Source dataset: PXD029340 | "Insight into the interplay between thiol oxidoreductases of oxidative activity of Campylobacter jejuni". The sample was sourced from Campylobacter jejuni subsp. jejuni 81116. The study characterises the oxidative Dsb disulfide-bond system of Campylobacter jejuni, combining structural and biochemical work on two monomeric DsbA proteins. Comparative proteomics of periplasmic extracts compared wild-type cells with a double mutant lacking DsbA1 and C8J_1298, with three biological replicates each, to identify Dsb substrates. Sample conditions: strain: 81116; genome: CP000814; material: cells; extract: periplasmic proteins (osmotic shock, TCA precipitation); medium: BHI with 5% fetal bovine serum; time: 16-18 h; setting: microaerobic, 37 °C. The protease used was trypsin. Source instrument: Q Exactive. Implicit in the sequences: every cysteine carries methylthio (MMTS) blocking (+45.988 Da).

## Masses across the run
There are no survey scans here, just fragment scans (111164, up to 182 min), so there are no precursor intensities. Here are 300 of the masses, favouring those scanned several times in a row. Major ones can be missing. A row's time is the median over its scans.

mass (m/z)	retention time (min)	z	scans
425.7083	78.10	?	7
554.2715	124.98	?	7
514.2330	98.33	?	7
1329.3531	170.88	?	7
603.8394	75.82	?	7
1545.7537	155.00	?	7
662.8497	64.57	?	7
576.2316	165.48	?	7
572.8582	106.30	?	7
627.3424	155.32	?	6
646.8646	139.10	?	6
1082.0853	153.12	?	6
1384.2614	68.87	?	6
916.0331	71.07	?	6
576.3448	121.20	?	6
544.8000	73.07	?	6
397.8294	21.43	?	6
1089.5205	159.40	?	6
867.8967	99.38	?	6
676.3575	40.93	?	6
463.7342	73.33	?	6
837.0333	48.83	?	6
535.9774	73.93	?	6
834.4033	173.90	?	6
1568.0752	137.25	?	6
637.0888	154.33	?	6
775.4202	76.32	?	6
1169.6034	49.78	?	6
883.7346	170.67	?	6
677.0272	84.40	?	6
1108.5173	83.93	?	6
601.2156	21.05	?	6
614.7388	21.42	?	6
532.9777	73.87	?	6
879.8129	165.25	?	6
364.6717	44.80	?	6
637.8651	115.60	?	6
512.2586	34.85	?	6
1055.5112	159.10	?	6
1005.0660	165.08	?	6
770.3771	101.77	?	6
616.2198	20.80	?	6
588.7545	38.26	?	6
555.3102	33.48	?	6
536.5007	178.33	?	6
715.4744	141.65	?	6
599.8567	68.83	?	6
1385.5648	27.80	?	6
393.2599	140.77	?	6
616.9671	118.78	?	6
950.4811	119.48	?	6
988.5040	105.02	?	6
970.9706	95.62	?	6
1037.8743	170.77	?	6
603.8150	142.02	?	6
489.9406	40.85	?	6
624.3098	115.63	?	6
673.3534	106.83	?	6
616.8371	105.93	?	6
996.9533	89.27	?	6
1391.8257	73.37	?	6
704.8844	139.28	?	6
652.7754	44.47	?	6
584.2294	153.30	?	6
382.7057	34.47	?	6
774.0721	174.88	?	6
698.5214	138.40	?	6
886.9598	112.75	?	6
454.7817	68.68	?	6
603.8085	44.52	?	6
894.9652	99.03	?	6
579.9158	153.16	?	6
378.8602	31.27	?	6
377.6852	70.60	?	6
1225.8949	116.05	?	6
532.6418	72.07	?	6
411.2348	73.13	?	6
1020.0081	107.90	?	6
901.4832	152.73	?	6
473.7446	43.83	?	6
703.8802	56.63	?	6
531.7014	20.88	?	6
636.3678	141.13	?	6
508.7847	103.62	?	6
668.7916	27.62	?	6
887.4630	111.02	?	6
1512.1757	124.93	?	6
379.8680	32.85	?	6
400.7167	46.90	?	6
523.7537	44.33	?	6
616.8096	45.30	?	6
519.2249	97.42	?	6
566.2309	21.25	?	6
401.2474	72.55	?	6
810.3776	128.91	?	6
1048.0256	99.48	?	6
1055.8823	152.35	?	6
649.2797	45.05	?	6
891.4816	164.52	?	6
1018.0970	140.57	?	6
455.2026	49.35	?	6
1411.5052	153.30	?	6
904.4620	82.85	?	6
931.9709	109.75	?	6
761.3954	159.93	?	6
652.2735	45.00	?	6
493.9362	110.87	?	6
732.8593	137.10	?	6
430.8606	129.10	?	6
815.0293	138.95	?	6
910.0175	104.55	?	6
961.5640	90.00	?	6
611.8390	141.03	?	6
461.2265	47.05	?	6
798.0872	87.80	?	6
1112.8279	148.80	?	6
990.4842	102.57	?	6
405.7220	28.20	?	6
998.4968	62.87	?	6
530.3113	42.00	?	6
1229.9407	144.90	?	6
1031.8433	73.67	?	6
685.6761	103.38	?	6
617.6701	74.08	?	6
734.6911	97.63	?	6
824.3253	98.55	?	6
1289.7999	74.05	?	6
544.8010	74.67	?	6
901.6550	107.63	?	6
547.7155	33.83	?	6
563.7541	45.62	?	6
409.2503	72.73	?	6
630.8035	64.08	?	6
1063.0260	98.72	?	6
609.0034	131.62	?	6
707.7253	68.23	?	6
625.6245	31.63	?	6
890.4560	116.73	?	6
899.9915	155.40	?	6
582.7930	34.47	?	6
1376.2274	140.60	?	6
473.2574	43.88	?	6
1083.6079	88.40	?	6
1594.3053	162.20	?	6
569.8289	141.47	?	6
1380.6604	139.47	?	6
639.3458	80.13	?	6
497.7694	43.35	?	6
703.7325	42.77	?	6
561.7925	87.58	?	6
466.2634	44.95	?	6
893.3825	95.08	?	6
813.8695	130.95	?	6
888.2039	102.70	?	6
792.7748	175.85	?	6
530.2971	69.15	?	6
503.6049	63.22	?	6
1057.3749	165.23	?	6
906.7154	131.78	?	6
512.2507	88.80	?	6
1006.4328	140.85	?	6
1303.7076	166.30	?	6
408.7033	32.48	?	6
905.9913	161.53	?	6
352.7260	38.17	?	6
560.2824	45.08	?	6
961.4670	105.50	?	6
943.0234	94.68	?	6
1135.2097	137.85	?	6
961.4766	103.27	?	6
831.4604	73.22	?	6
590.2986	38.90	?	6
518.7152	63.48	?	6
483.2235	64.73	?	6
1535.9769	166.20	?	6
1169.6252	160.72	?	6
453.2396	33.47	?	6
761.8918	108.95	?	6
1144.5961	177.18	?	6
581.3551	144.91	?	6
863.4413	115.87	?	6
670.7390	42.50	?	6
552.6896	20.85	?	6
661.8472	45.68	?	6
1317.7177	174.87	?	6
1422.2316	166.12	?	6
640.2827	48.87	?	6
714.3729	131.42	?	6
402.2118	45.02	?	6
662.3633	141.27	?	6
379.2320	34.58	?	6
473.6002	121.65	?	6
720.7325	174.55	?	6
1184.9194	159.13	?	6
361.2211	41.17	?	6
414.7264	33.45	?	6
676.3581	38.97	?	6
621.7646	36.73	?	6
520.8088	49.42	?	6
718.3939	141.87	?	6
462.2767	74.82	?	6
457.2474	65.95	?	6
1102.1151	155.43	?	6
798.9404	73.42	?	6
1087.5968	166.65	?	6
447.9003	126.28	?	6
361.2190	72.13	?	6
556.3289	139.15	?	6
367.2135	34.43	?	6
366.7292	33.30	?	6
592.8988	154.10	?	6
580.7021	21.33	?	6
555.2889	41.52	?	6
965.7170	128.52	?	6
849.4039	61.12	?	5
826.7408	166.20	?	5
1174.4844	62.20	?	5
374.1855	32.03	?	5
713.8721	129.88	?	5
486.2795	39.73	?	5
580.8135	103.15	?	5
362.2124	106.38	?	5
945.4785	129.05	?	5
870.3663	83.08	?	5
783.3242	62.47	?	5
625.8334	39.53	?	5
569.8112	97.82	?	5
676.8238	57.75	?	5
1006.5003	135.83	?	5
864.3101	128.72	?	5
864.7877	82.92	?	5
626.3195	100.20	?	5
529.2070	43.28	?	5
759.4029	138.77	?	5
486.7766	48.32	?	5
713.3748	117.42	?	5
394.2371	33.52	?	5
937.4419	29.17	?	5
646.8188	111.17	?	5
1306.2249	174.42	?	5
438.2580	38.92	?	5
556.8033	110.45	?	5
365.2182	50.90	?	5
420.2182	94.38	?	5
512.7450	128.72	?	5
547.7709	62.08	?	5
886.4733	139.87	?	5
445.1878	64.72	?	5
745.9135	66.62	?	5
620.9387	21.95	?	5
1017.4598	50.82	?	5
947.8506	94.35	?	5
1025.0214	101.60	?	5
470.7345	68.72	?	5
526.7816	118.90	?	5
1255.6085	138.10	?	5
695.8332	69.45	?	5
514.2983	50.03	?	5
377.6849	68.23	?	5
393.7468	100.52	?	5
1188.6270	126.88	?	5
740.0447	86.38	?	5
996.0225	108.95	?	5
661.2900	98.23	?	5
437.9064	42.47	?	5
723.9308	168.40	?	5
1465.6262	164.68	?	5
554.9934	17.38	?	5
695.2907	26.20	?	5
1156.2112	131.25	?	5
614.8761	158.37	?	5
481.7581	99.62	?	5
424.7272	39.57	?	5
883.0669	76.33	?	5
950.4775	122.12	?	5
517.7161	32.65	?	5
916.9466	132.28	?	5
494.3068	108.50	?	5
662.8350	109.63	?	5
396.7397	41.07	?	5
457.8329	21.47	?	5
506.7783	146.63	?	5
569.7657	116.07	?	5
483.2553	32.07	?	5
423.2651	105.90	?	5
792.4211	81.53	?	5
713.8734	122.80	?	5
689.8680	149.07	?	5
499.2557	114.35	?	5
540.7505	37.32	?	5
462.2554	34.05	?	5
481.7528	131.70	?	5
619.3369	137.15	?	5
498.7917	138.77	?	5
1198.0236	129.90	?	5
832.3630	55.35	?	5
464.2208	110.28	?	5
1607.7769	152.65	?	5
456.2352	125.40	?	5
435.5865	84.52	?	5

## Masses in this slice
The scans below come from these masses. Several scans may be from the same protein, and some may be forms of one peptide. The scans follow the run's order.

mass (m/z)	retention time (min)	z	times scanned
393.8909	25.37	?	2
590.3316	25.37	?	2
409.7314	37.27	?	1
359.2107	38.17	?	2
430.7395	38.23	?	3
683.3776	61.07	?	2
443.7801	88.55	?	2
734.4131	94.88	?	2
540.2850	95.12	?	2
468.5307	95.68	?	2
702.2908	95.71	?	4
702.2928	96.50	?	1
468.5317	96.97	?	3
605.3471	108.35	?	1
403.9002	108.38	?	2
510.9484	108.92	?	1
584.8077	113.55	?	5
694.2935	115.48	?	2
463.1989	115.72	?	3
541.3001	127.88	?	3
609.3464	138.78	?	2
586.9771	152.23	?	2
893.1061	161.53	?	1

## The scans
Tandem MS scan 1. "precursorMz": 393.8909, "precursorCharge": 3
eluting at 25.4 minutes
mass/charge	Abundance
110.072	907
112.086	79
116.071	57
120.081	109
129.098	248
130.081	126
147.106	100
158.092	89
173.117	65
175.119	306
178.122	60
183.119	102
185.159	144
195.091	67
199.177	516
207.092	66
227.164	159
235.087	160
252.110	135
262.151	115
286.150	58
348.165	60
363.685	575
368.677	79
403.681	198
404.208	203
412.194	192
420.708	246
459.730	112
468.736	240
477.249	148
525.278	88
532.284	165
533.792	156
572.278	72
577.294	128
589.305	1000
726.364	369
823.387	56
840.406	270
Peptide: ILLNHGQTQR, probability 99%
Peak identities: 175.119 y1+ | 532.284 y4+ | 589.305 y5+ | 726.364 y6+ | 363.685 y6++ | 840.406 y7+ | 420.708 y7++ | 477.249 y8++ | 533.792 y9++ | 158.092 y1-NH3+ | 286.150 y2-NH3+ | 572.278 y5-NH3+ | 823.387 y7-NH3+ | 412.194 y7-NH3++ | 468.736 y8-NH3++ | 525.278 y9-NH3++ | 199.177 a2+ | 252.110 internal NH | 110.072 Imm-H | 112.086 Imm-R-NH3

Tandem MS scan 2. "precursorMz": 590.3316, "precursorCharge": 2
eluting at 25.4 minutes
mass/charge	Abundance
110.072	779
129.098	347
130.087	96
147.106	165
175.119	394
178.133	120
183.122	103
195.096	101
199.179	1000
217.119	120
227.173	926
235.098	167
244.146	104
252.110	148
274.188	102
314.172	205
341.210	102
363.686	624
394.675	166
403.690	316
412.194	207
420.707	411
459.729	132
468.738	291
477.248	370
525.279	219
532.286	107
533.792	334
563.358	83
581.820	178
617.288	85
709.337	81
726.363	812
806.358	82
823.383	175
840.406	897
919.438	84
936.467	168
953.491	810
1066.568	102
The same neutral mass as scan 1, at another charge and at about the same time. Recurring here: that scan's y1+, y4+, y6+, y6++, y7+, y7++, y8++ and y9++.
Peptide: ILLNHGQTQR, probability 99%
Peak identities: 175.119 y1+ | 532.286 y4+ | 726.363 y6+ | 363.686 y6++ | 840.406 y7+ | 420.707 y7++ | 953.491 y8+ | 477.248 y8++ | 1066.568 y9+ | 533.792 y9++ | 227.173 b2+ | 709.337 y6-NH3+ | 823.383 y7-NH3+ | 412.194 y7-NH3++ | 936.467 y8-NH3+ | 468.738 y8-NH3++ | 525.279 y9-NH3++ | 199.179 a2+ | 581.820 precursor-NH3++ | 252.110 internal NH | 110.072 Imm-H

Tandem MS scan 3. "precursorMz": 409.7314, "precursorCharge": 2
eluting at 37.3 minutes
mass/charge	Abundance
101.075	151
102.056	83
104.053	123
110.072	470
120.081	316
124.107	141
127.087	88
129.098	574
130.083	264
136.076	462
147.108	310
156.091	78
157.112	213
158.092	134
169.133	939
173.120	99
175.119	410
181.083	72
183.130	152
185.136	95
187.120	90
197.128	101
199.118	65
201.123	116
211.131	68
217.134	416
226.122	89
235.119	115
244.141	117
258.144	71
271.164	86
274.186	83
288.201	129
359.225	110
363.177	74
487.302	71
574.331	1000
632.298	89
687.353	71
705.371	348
Peptide: LMSQALR, probability 90%
Peak identities: 175.119 y1+ | 288.201 y2+ | 487.302 y4+ | 574.331 y5+ | 705.371 y6+ | 158.092 y1-NH3+ | 217.134 a2+ | 104.053 Imm-M

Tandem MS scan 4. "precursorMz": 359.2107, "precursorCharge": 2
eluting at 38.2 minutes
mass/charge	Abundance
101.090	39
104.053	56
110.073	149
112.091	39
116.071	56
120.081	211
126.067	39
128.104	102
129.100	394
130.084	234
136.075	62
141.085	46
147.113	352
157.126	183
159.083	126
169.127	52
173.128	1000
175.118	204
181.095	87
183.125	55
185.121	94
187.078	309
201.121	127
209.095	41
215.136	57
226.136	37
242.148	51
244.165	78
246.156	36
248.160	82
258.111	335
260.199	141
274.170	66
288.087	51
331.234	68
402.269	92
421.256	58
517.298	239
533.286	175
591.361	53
Peptide: SLDAALK, probability 85%
Peak identities: 147.113 y1+ | 260.199 y2+ | 331.234 y3+ | 402.269 y4+ | 517.298 y5+ | 201.121 b2+ | 130.084 y1-NH3+ | 173.128 a2+ | 258.111 internal DAA

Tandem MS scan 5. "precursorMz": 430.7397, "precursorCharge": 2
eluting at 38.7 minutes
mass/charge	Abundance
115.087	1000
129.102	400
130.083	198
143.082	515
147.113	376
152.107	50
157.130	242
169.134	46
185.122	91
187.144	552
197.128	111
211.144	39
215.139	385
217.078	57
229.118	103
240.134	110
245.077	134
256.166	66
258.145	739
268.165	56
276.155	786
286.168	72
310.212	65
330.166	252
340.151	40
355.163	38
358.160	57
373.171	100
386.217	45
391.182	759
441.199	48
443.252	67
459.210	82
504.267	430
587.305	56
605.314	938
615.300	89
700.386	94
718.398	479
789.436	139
Peptide: AALTIDEK, probability 99%
Peak identities: 147.113 y1+ | 276.155 y2+ | 391.182 y3+ | 504.267 y4+ | 605.314 y5+ | 718.398 y6+ | 789.436 y7+ | 143.082 b2+ | 256.166 b3+ | 129.102 y1-H2O+ | 258.145 y2-H2O+ | 373.171 y3-H2O+ | 587.305 y5-H2O+ | 700.386 y6-H2O+ | 386.217 y7-H2O++ | 115.087 a2+ | 187.144 internal LT-CO | 197.128 internal LT-H2O | 215.139 internal LT | 229.118 internal ID | 245.077 internal DE | 330.166 internal TID | 340.151 internal IDE-H2O | 358.160 internal IDE | 443.252 internal LTID | 459.210 internal TIDE

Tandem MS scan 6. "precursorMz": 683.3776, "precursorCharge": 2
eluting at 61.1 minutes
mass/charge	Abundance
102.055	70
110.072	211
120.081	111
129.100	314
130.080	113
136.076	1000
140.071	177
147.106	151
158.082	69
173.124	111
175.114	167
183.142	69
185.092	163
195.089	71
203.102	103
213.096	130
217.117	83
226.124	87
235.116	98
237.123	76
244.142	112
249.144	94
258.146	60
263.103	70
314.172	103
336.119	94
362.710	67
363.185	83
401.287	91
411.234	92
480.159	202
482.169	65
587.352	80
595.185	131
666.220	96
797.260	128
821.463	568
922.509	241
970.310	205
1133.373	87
Peptide: VGSSITPHADILR, probability 90%
Peak identities: 401.287 y3+ | 587.352 y5+ | 362.710 y6++ | 821.463 y7+ | 411.234 y7++ | 922.509 y8+ | 110.072 Imm-H

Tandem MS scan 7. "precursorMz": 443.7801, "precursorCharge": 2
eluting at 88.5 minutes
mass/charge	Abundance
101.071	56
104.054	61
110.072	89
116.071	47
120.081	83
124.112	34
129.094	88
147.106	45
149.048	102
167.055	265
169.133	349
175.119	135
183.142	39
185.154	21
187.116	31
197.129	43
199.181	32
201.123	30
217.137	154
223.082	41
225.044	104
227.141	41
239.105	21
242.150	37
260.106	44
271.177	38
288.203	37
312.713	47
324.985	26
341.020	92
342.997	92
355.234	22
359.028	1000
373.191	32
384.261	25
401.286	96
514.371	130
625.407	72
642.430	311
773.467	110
Peptide: LMQILIR, probability 99%
Peak identities: 175.119 y1+ | 288.203 y2+ | 401.286 y3+ | 514.371 y4+ | 642.430 y5+ | 773.467 y6+ | 373.191 b3+ | 271.177 y2-NH3+ | 384.261 y3-NH3+ | 625.407 y5-NH3+ | 217.137 a2+ | 355.234 internal QIL | 101.071 Imm-Q | 104.054 Imm-M

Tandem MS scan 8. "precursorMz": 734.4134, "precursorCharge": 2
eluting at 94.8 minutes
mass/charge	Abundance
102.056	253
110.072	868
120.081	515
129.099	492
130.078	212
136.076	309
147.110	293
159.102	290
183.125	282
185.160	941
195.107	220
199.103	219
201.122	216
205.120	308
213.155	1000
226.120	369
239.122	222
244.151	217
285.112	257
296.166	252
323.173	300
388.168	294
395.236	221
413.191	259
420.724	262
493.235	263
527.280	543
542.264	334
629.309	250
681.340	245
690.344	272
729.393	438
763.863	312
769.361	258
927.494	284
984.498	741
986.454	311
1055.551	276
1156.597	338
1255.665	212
Peptide: VIVTAGPTPAWIDK, probability 90%
Peak identities: 729.393 y6+ | 927.494 y8+ | 1055.551 y10+ | 1156.597 y11+ | 1255.665 y12+

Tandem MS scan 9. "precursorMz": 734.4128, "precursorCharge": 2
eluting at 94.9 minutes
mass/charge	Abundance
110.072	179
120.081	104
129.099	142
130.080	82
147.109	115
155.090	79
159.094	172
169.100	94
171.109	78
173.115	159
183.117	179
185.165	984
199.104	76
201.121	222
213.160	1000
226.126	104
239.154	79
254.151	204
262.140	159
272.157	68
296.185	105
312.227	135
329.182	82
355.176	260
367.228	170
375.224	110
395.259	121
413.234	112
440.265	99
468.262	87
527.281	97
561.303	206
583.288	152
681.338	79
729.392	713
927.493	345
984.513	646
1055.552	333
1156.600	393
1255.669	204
Same precursor as scan 8 and at about the same time. Recurring here: scan 8's y6+, y8+, y10+, y11+ and y12+.
Peptide: VIVTAGPTPAWIDK, probability 99%
Peak identities: 262.140 y2+ | 375.224 y3+ | 561.303 y4+ | 729.392 y6+ | 927.493 y8+ | 984.513 y9+ | 1055.552 y10+ | 1156.600 y11+ | 1255.669 y12+ | 213.160 b2+ | 312.227 b3+ | 185.165 a2+ | 329.182 internal VTAG | 355.176 internal PAW | 468.262 internal PAWI | 583.288 internal PAWID | 159.094 Imm-W

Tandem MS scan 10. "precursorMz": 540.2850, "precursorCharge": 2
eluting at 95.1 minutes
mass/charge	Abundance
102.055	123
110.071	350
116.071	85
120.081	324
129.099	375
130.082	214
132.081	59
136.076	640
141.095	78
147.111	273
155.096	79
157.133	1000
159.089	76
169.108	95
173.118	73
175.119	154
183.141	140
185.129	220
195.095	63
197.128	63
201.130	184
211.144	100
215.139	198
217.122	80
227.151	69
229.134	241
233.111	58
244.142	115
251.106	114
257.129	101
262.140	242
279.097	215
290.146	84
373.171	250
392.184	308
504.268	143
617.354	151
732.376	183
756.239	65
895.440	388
Peptide: AIYDLIEDK, probability 99%
Peak identities: 147.111 y1+ | 262.140 y2+ | 504.268 y4+ | 617.354 y5+ | 732.376 y6+ | 895.440 y7+ | 185.129 b2+ | 373.171 y3-H2O+ | 157.133 a2+ | 279.097 internal YD | 392.184 internal IYD | 102.055 Imm-E | 136.076 Imm-Y

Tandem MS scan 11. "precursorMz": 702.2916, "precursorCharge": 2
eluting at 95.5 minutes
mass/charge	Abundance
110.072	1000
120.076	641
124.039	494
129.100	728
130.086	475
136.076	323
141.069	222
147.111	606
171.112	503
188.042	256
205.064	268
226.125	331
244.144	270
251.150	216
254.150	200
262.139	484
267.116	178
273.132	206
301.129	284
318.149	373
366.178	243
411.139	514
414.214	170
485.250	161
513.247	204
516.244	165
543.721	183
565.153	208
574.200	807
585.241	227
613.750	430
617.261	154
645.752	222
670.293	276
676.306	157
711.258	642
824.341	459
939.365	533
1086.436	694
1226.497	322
Peptide: LGM[Oxidation]FDLHYCDK, probability 99%
Peak identities: 147.111 y1+ | 262.139 y2+ | 411.139 y3+ | 574.200 y4+ | 711.258 y5+ | 824.341 y6+ | 939.365 y7+ | 1086.436 y8+ | 543.721 y8++ | 645.752 y10++ | 171.112 b2+ | 318.149 b3+ | 130.086 y1-NH3+ | 1226.497 y10-CH4SO+ | 613.750 y10-CH4SO++ | 254.150 b3-CH4SO+ | 516.244 b5-CH4SO+ | 670.293 precursor-CH4SO++ | 205.064 internal GM[Oxidation] | 251.150 internal LH | 273.132 internal HY-CO | 301.129 internal HY | 366.178 internal DLH | 414.214 internal LHY | 513.247 internal FDLH | 565.153 internal HYCD | 110.072 Imm-H | 136.076 Imm-Y

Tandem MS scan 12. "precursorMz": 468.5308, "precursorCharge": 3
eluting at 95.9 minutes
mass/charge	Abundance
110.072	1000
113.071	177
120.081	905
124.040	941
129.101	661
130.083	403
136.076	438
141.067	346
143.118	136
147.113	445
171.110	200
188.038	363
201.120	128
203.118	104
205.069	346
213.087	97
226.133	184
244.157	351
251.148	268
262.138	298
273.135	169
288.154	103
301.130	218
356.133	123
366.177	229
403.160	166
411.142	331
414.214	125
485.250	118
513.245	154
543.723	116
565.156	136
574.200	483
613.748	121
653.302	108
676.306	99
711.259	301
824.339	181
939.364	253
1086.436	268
The same neutral mass as scan 11, in a different charge state and at about the same time. The peaks in common include scan 11's y1+, y2+, y4+, y5+, y6+, y7+, y8+ and y8++.
Peptide: LGM[Oxidation]FDLHYCDK, probability 99%
Peak identities: 147.113 y1+ | 262.138 y2+ | 574.200 y4+ | 711.259 y5+ | 356.133 y5++ | 824.339 y6+ | 939.364 y7+ | 1086.436 y8+ | 543.723 y8++ | 171.110 b2+ | 129.101 y1-H2O+ | 143.118 a2+ | 251.148 internal LH | 273.135 internal HY-CO | 301.130 internal HY | 366.177 internal DLH | 414.214 internal LHY | 513.245 internal FDLH | 565.156 internal HYCD | 110.072 Imm-H | 120.081 Imm-F | 136.076 Imm-Y

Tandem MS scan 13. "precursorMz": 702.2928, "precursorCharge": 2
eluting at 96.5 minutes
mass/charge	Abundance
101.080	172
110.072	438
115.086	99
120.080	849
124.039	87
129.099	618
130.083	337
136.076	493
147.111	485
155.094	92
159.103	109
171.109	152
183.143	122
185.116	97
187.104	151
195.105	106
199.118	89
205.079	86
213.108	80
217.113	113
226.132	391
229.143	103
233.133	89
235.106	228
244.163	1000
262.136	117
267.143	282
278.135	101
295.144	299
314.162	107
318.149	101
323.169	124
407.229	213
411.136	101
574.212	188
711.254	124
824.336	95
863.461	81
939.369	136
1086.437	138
Same neutral mass as scan 12, at another charge. Recurring here: scan 12's y1+, y2+, y5+, y6+, y7+ and y8+.
Peptide: LGM[Oxidation]FDLHYCDK, probability 99%
Peak identities: 147.111 y1+ | 262.136 y2+ | 411.136 y3+ | 711.254 y5+ | 824.336 y6+ | 939.369 y7+ | 1086.437 y8+ | 318.149 b3+ | 110.072 Imm-H | 120.080 Imm-F | 136.076 Imm-Y

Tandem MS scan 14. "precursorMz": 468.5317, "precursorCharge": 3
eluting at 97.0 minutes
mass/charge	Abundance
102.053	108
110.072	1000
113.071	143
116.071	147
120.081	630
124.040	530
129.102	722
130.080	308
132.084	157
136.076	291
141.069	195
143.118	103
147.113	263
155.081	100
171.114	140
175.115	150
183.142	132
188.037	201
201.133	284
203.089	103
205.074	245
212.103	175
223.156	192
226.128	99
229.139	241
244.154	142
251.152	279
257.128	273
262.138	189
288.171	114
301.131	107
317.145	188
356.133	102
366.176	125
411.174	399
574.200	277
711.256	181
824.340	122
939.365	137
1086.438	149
The same neutral mass as scan 13, at another charge and at about the same time. The peaks in common include that scan's y1+, y2+, y5+, y6+, y7+ and y8+.
Peptide: LGM[Oxidation]FDLHYCDK, probability 99%
Peak identities: 147.113 y1+ | 262.138 y2+ | 574.200 y4+ | 711.256 y5+ | 356.133 y5++ | 824.340 y6+ | 939.365 y7+ | 1086.438 y8+ | 171.114 b2+ | 129.102 y1-H2O+ | 143.118 a2+ | 366.176 internal DLH | 110.072 Imm-H | 120.081 Imm-F | 136.076 Imm-Y

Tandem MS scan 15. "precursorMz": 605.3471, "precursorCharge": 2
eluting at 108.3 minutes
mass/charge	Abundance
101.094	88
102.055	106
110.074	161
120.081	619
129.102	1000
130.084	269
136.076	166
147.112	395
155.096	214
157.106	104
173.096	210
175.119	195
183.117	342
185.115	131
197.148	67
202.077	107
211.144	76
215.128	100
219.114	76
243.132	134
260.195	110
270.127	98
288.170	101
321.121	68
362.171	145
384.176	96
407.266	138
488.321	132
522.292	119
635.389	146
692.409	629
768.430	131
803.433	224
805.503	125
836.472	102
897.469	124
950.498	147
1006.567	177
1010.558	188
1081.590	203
Peptide: KALEFVDFIK, probability 99%
Peak identities: 147.112 y1+ | 260.195 y2+ | 407.266 y3+ | 522.292 y4+ | 768.430 y6+ | 897.469 y7+ | 1010.558 y8+ | 1081.590 y9+ | 803.433 b7+ | 950.498 b8+ | 129.102 y1-H2O+ | 130.084 y1-NH3+ | 362.171 internal FVD | 102.055 Imm-E | 120.081 Imm-F

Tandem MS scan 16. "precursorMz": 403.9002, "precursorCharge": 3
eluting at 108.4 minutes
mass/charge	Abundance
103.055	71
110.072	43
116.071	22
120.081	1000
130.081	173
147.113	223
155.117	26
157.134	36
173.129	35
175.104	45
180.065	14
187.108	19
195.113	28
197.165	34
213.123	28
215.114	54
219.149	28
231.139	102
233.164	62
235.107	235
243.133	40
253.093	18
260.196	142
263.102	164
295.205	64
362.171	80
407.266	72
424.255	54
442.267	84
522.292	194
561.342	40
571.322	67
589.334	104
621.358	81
The same neutral mass as scan 15, at another charge and at about the same time. Shared peaks include that scan's y1+, y2+, y3+ and y4+.
Peptide: KALEFVDFIK, probability 99%
Peak identities: 147.113 y1+ | 260.196 y2+ | 407.266 y3+ | 522.292 y4+ | 621.358 y5+ | 442.267 b4+ | 589.334 b5+ | 424.255 b4-H2O+ | 213.123 b4-NH3++ | 571.322 b5-H2O+ | 561.342 a5+ | 235.107 internal DF-CO | 243.133 internal LE | 263.102 internal DF | 362.171 internal FVD | 120.081 Imm-F

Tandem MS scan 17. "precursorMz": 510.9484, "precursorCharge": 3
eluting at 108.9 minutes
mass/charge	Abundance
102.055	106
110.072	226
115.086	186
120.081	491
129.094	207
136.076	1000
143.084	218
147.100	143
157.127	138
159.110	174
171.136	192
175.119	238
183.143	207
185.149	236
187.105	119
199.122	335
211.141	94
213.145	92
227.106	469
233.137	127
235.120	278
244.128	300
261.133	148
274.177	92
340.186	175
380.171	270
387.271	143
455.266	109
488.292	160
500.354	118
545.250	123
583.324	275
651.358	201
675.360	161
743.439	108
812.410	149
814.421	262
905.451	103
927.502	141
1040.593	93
Peptide: AAAISVLTEPHFFK, probability 60%
Peak identities: 675.360 y5+ | 905.451 y7+ | 143.084 b2+ | 115.086 a2+ | 102.055 Imm-E | 110.072 Imm-H | 120.081 Imm-F

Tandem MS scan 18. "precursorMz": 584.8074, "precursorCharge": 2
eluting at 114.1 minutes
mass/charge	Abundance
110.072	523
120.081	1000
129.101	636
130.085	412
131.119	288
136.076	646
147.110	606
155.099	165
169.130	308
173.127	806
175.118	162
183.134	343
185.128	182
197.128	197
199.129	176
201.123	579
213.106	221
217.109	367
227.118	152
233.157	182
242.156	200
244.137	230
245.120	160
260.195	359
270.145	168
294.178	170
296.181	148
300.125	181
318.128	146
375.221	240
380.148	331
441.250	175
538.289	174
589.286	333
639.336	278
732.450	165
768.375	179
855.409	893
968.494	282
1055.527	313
Peptide: LSISETYDLK, probability 99%
Peak identities: 260.195 y2+ | 375.221 y3+ | 538.289 y4+ | 639.336 y5+ | 768.375 y6+ | 855.409 y7+ | 968.494 y8+ | 1055.527 y9+ | 201.123 b2+ | 129.101 y1-H2O+ | 130.085 y1-NH3+ | 173.127 a2+ | 318.128 internal SET | 380.148 internal TYD | 136.076 Imm-Y

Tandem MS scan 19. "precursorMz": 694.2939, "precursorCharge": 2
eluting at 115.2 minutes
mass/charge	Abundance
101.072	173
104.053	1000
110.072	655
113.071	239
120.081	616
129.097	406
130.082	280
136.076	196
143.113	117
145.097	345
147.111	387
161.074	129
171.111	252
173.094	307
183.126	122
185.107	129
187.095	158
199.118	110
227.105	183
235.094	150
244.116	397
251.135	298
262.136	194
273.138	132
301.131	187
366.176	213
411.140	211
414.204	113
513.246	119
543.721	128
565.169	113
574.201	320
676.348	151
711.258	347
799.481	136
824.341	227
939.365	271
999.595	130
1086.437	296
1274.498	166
Relative to scan 11, this peptide measures about 16.00 Da lighter. Shared peaks include that scan's y2+, y3+, y4+, y5+, y6+, y7+, y8+ and y8++.
Peptide: LGMFDLHYCDK, probability 99%
Peak identities: 147.111 y1+ | 262.136 y2+ | 411.140 y3+ | 574.201 y4+ | 711.258 y5+ | 824.341 y6+ | 939.365 y7+ | 1086.437 y8+ | 543.721 y8++ | 1274.498 y10+ | 171.111 b2+ | 301.131 internal HY | 366.176 internal DLH | 513.246 internal FDLH | 104.053 Imm-M | 110.072 Imm-H | 120.081 Imm-F | 136.076 Imm-Y

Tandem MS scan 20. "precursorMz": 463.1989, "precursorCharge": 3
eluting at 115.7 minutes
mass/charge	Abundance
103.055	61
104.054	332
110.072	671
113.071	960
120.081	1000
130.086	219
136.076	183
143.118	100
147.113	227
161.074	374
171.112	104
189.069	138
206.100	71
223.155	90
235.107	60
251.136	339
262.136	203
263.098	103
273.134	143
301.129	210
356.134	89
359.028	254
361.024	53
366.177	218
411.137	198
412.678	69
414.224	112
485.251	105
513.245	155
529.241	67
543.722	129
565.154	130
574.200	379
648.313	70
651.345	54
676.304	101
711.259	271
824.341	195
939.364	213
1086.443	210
The same neutral mass as scan 19, at another charge and at about the same time. Shared peaks include scan 19's y2+, y3+, y4+, y5+, y6+, y7+, y8+ and y8++.
Peptide: LGMFDLHYCDK, probability 99%
Peak identities: 147.113 y1+ | 262.136 y2+ | 411.137 y3+ | 574.200 y4+ | 711.259 y5+ | 356.134 y5++ | 824.341 y6+ | 412.678 y6++ | 939.364 y7+ | 1086.443 y8+ | 543.722 y8++ | 171.112 b2+ | 130.086 y1-NH3+ | 143.118 a2+ | 161.074 internal GM-CO | 189.069 internal GM | 273.134 internal HY-CO | 301.129 internal HY | 366.177 internal DLH | 513.245 internal FDLH | 529.241 internal DLHY | 565.154 internal HYCD | 104.054 Imm-M | 110.072 Imm-H | 120.081 Imm-F | 136.076 Imm-Y

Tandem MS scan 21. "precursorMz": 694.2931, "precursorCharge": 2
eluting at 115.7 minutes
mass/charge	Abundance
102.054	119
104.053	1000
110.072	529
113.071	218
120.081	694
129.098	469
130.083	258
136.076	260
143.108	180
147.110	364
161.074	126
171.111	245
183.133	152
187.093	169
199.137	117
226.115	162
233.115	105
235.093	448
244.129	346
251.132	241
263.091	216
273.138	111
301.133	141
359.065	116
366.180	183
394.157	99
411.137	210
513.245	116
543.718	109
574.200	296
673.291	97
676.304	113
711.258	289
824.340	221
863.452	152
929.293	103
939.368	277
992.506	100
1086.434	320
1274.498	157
Same precursor as scan 19. The peaks in common include that scan's y3+, y4+, y5+, y6+, y7+, y8+, y8++ and y10+.
Peptide: LGMFDLHYCDK, probability 99%
Peak identities: 411.137 y3+ | 574.200 y4+ | 711.258 y5+ | 824.340 y6+ | 939.368 y7+ | 1086.434 y8+ | 543.718 y8++ | 1274.498 y10+ | 171.111 b2+ | 244.129 y2-H2O+ | 513.245 internal FDLH | 104.053 Imm-M | 110.072 Imm-H | 120.081 Imm-F | 136.076 Imm-Y

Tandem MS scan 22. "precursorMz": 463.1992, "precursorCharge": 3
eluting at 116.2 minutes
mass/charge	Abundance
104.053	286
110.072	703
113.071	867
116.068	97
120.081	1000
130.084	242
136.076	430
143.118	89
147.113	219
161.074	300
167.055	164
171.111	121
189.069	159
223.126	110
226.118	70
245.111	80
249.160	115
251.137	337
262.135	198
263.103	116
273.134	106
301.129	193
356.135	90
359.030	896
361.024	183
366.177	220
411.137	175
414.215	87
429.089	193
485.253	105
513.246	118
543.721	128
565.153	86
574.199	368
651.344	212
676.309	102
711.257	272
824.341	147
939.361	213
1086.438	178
The same precursor as scan 20. Shared peaks include that scan's y3+, y4+, y5+, y5++, y6+, y7+, y8+ and y8++.
Peptide: LGMFDLHYCDK, probability 99%
Peak identities: 147.113 y1+ | 262.135 y2+ | 411.137 y3+ | 574.199 y4+ | 711.257 y5+ | 356.135 y5++ | 824.341 y6+ | 939.361 y7+ | 1086.438 y8+ | 543.721 y8++ | 171.111 b2+ | 130.084 y1-NH3+ | 245.111 y2-NH3+ | 143.118 a2+ | 161.074 internal GM-CO | 189.069 internal GM | 263.103 internal FD | 273.134 internal HY-CO | 301.129 internal HY | 366.177 internal DLH | 414.215 internal LHY | 513.246 internal FDLH | 565.153 internal HYCD | 104.053 Imm-M | 110.072 Imm-H | 120.081 Imm-F | 136.076 Imm-Y

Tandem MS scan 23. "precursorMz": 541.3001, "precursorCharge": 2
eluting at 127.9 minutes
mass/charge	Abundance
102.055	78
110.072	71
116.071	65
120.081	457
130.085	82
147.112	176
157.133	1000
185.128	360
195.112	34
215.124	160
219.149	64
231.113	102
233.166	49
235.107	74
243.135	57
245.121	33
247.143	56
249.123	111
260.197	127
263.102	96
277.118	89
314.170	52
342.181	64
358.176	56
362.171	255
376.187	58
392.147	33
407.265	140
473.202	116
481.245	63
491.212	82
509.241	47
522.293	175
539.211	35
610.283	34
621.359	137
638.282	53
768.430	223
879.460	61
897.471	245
Compared with scan 16, the neutral mass is about 128.09 Da lighter. Recurring here: scan 16's y1+, y2+, y3+, y4+ and y5+. Moved by the same mass: that scan's b4+ to 314.170 (b3+ here).
Peptide: ALEFVDFIK, probability 99%
Peak identities: 147.112 y1+ | 260.197 y2+ | 407.265 y3+ | 522.293 y4+ | 621.359 y5+ | 768.430 y6+ | 897.471 y7+ | 185.128 b2+ | 314.170 b3+ | 130.085 y1-NH3+ | 879.460 y7-H2O+ | 157.133 a2+ | 219.149 internal FV-CO | 235.107 internal DF-CO | 243.135 internal LE | 247.143 internal FV | 249.123 internal EF-CO | 263.102 internal DF | 277.118 internal EF | 358.176 internal EFV-H2O | 362.171 internal FVD | 376.187 internal EFV | 491.212 internal EFVD | 509.241 internal FVDF | 102.055 Imm-E | 120.081 Imm-F

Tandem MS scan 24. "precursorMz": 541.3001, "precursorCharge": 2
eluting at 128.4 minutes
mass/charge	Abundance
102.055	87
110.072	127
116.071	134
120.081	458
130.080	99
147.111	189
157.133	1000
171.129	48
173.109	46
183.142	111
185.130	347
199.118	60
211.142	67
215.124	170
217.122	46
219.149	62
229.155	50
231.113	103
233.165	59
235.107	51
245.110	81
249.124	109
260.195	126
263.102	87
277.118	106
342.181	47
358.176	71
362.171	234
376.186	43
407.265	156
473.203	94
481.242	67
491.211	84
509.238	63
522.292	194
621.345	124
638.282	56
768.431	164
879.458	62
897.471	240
The same precursor as scan 23. Recurring here: scan 23's b2+, y1+, y2+, y3+, y4+, y6+ and y7+.
Peptide: ALEFVDFIK, probability 99%
Peak identities: 147.111 y1+ | 260.195 y2+ | 407.265 y3+ | 522.292 y4+ | 768.431 y6+ | 897.471 y7+ | 185.130 b2+ | 879.458 y7-H2O+ | 157.133 a2+ | 235.107 internal DF-CO | 249.124 internal EF-CO | 263.102 internal DF | 277.118 internal EF | 358.176 internal EFV-H2O | 362.171 internal FVD | 376.186 internal EFV | 491.211 internal EFVD | 509.238 internal FVDF | 102.055 Imm-E | 120.081 Imm-F

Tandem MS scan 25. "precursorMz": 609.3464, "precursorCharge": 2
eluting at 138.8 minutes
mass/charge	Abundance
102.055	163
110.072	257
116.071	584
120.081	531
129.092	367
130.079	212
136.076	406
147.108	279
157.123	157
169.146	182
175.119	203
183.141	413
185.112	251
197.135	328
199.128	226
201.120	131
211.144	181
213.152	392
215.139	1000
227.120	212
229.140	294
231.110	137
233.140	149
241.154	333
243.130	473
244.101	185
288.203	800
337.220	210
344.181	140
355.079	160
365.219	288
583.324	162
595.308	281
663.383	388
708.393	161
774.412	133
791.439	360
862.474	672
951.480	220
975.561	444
Peptide: EILAQFLDLR, probability 99%
Peak identities: 175.119 y1+ | 288.203 y2+ | 663.383 y5+ | 791.439 y6+ | 862.474 y7+ | 975.561 y8+ | 243.130 b2+ | 774.412 y6-NH3+ | 102.055 a1+ | 215.139 a2+ | 120.081 Imm-F

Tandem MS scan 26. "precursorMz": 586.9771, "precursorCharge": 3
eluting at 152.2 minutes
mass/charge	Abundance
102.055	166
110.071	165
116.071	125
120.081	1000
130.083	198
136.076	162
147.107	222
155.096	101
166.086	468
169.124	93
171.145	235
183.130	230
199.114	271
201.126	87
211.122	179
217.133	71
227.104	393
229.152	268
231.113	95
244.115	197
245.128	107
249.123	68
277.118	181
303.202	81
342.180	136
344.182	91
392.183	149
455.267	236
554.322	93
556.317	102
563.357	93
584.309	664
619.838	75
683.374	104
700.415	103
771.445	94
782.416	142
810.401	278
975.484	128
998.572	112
Peptide: LNEFEQNLAHFLGVK, probability 80%
Peak identities: 303.202 y3+ | 563.357 y5+ | 700.415 y6+ | 771.445 y7+ | 998.572 y9+ | 229.152 y2-NH3+ | 683.374 y6-NH3+ | 619.838 y11-NH3++ | 102.055 Imm-E | 110.071 Imm-H | 120.081 Imm-F

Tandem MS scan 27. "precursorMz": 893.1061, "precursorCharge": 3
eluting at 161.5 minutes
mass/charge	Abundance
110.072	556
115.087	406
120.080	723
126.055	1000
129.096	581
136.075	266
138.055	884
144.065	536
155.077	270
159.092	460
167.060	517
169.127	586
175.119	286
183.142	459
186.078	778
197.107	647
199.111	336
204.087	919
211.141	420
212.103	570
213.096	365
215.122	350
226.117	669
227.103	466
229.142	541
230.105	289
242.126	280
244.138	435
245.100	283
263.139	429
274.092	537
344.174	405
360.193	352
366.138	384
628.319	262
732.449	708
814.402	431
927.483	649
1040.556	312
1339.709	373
Peptide: AAVDEWNNNPNIDALIIWSHWAK, probability 60%
Peak identities: 628.319 y5+ | 814.402 y6+ | 927.483 y7+ | 1040.556 y8+ | 1339.709 y11+ | 115.087 a2+ | 110.072 Imm-H | 159.092 Imm-W

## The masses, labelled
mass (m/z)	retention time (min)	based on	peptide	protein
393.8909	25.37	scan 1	ILLNHGQTQR	DegT/DnrJ/EryC1/StrS aminotransferase family protein (A0A5Z1D4Y7)
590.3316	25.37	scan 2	ILLNHGQTQR	DegT/DnrJ/EryC1/StrS aminotransferase family protein (A0A5Z1D4Y7)
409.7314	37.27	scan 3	LMSQALR	recA
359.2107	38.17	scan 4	SLDAALK	recA
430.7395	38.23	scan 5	AALTIDEK	SERPINA1 of Bos taurus, a contaminant
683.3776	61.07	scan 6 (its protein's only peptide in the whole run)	VGSSITPHADILR	MetQ/NlpA family ABC transporter substrate-binding protein (A0A6H8A1F4) (rests on one peptide)
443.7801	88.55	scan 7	LMQILIR	clpB
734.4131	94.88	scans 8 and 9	VIVTAGPTPAWIDK	peb2
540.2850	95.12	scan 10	AIYDLIEDK	clpB
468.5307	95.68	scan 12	LGM[Oxidation]FDLHYCDK	SERPINA1 of Bos taurus, a contaminant
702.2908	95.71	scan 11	LGM[Oxidation]FDLHYCDK	SERPINA1 of Bos taurus, a contaminant
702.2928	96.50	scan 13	LGM[Oxidation]FDLHYCDK	SERPINA1 of Bos taurus, a contaminant
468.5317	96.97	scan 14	LGM[Oxidation]FDLHYCDK	SERPINA1 of Bos taurus, a contaminant
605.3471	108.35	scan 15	KALEFVDFIK	peb2
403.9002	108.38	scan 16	KALEFVDFIK	peb2
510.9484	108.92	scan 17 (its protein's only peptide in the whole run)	AAAISVLTEPHFFK (uncertain)	trpC, if the peptide is right (rests on one peptide)
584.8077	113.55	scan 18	LSISETYDLK	SERPINA1 of Bos taurus, a contaminant
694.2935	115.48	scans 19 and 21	LGMFDLHYCDK	SERPINA1 of Bos taurus, a contaminant
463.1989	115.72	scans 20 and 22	LGMFDLHYCDK	SERPINA1 of Bos taurus, a contaminant
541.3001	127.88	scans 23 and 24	ALEFVDFIK	peb2
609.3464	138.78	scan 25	EILAQFLDLR	clpB
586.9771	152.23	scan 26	LNEFEQNLAHFLGVK (uncertain)	DegT/DnrJ/EryC1/StrS aminotransferase family protein (A0A5Z1D4Y7), if the peptide is right
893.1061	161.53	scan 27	AAVDEWNNNPNIDALIIWSHWAK (uncertain)	peb2, if the peptide is right

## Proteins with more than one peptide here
- Scans 3 and 4: 2 peptides of Protein RecA (recA, A8FNY4). These scans cover residues 8-14 and 169-175 of its 343 residues.
- Scans 5, 11, 12, 13, 14, 18, 19, 20, 21 and 22: 3 peptides of Alpha-1-antiproteinase (SERPINA1, P34955, Bos taurus), a common contaminant. These scans cover residues 246-256, 313-322 and 358-365 of its 416 residues.
- Scans 7, 10 and 25: 3 peptides of Chaperone protein ClpB (clpB, Q9PI02). These scans cover residues 126-135, 191-197 and 819-827 of its 857 residues.
- Scans 8, 9, 15, 16, 23 and 24: 3 peptides of AcfC family adhesin PEB2 (peb2, A0A5T0IQY1). These scans cover residues 46-59 and 220-229 of its 246 residues. Scan 27 may belong here too.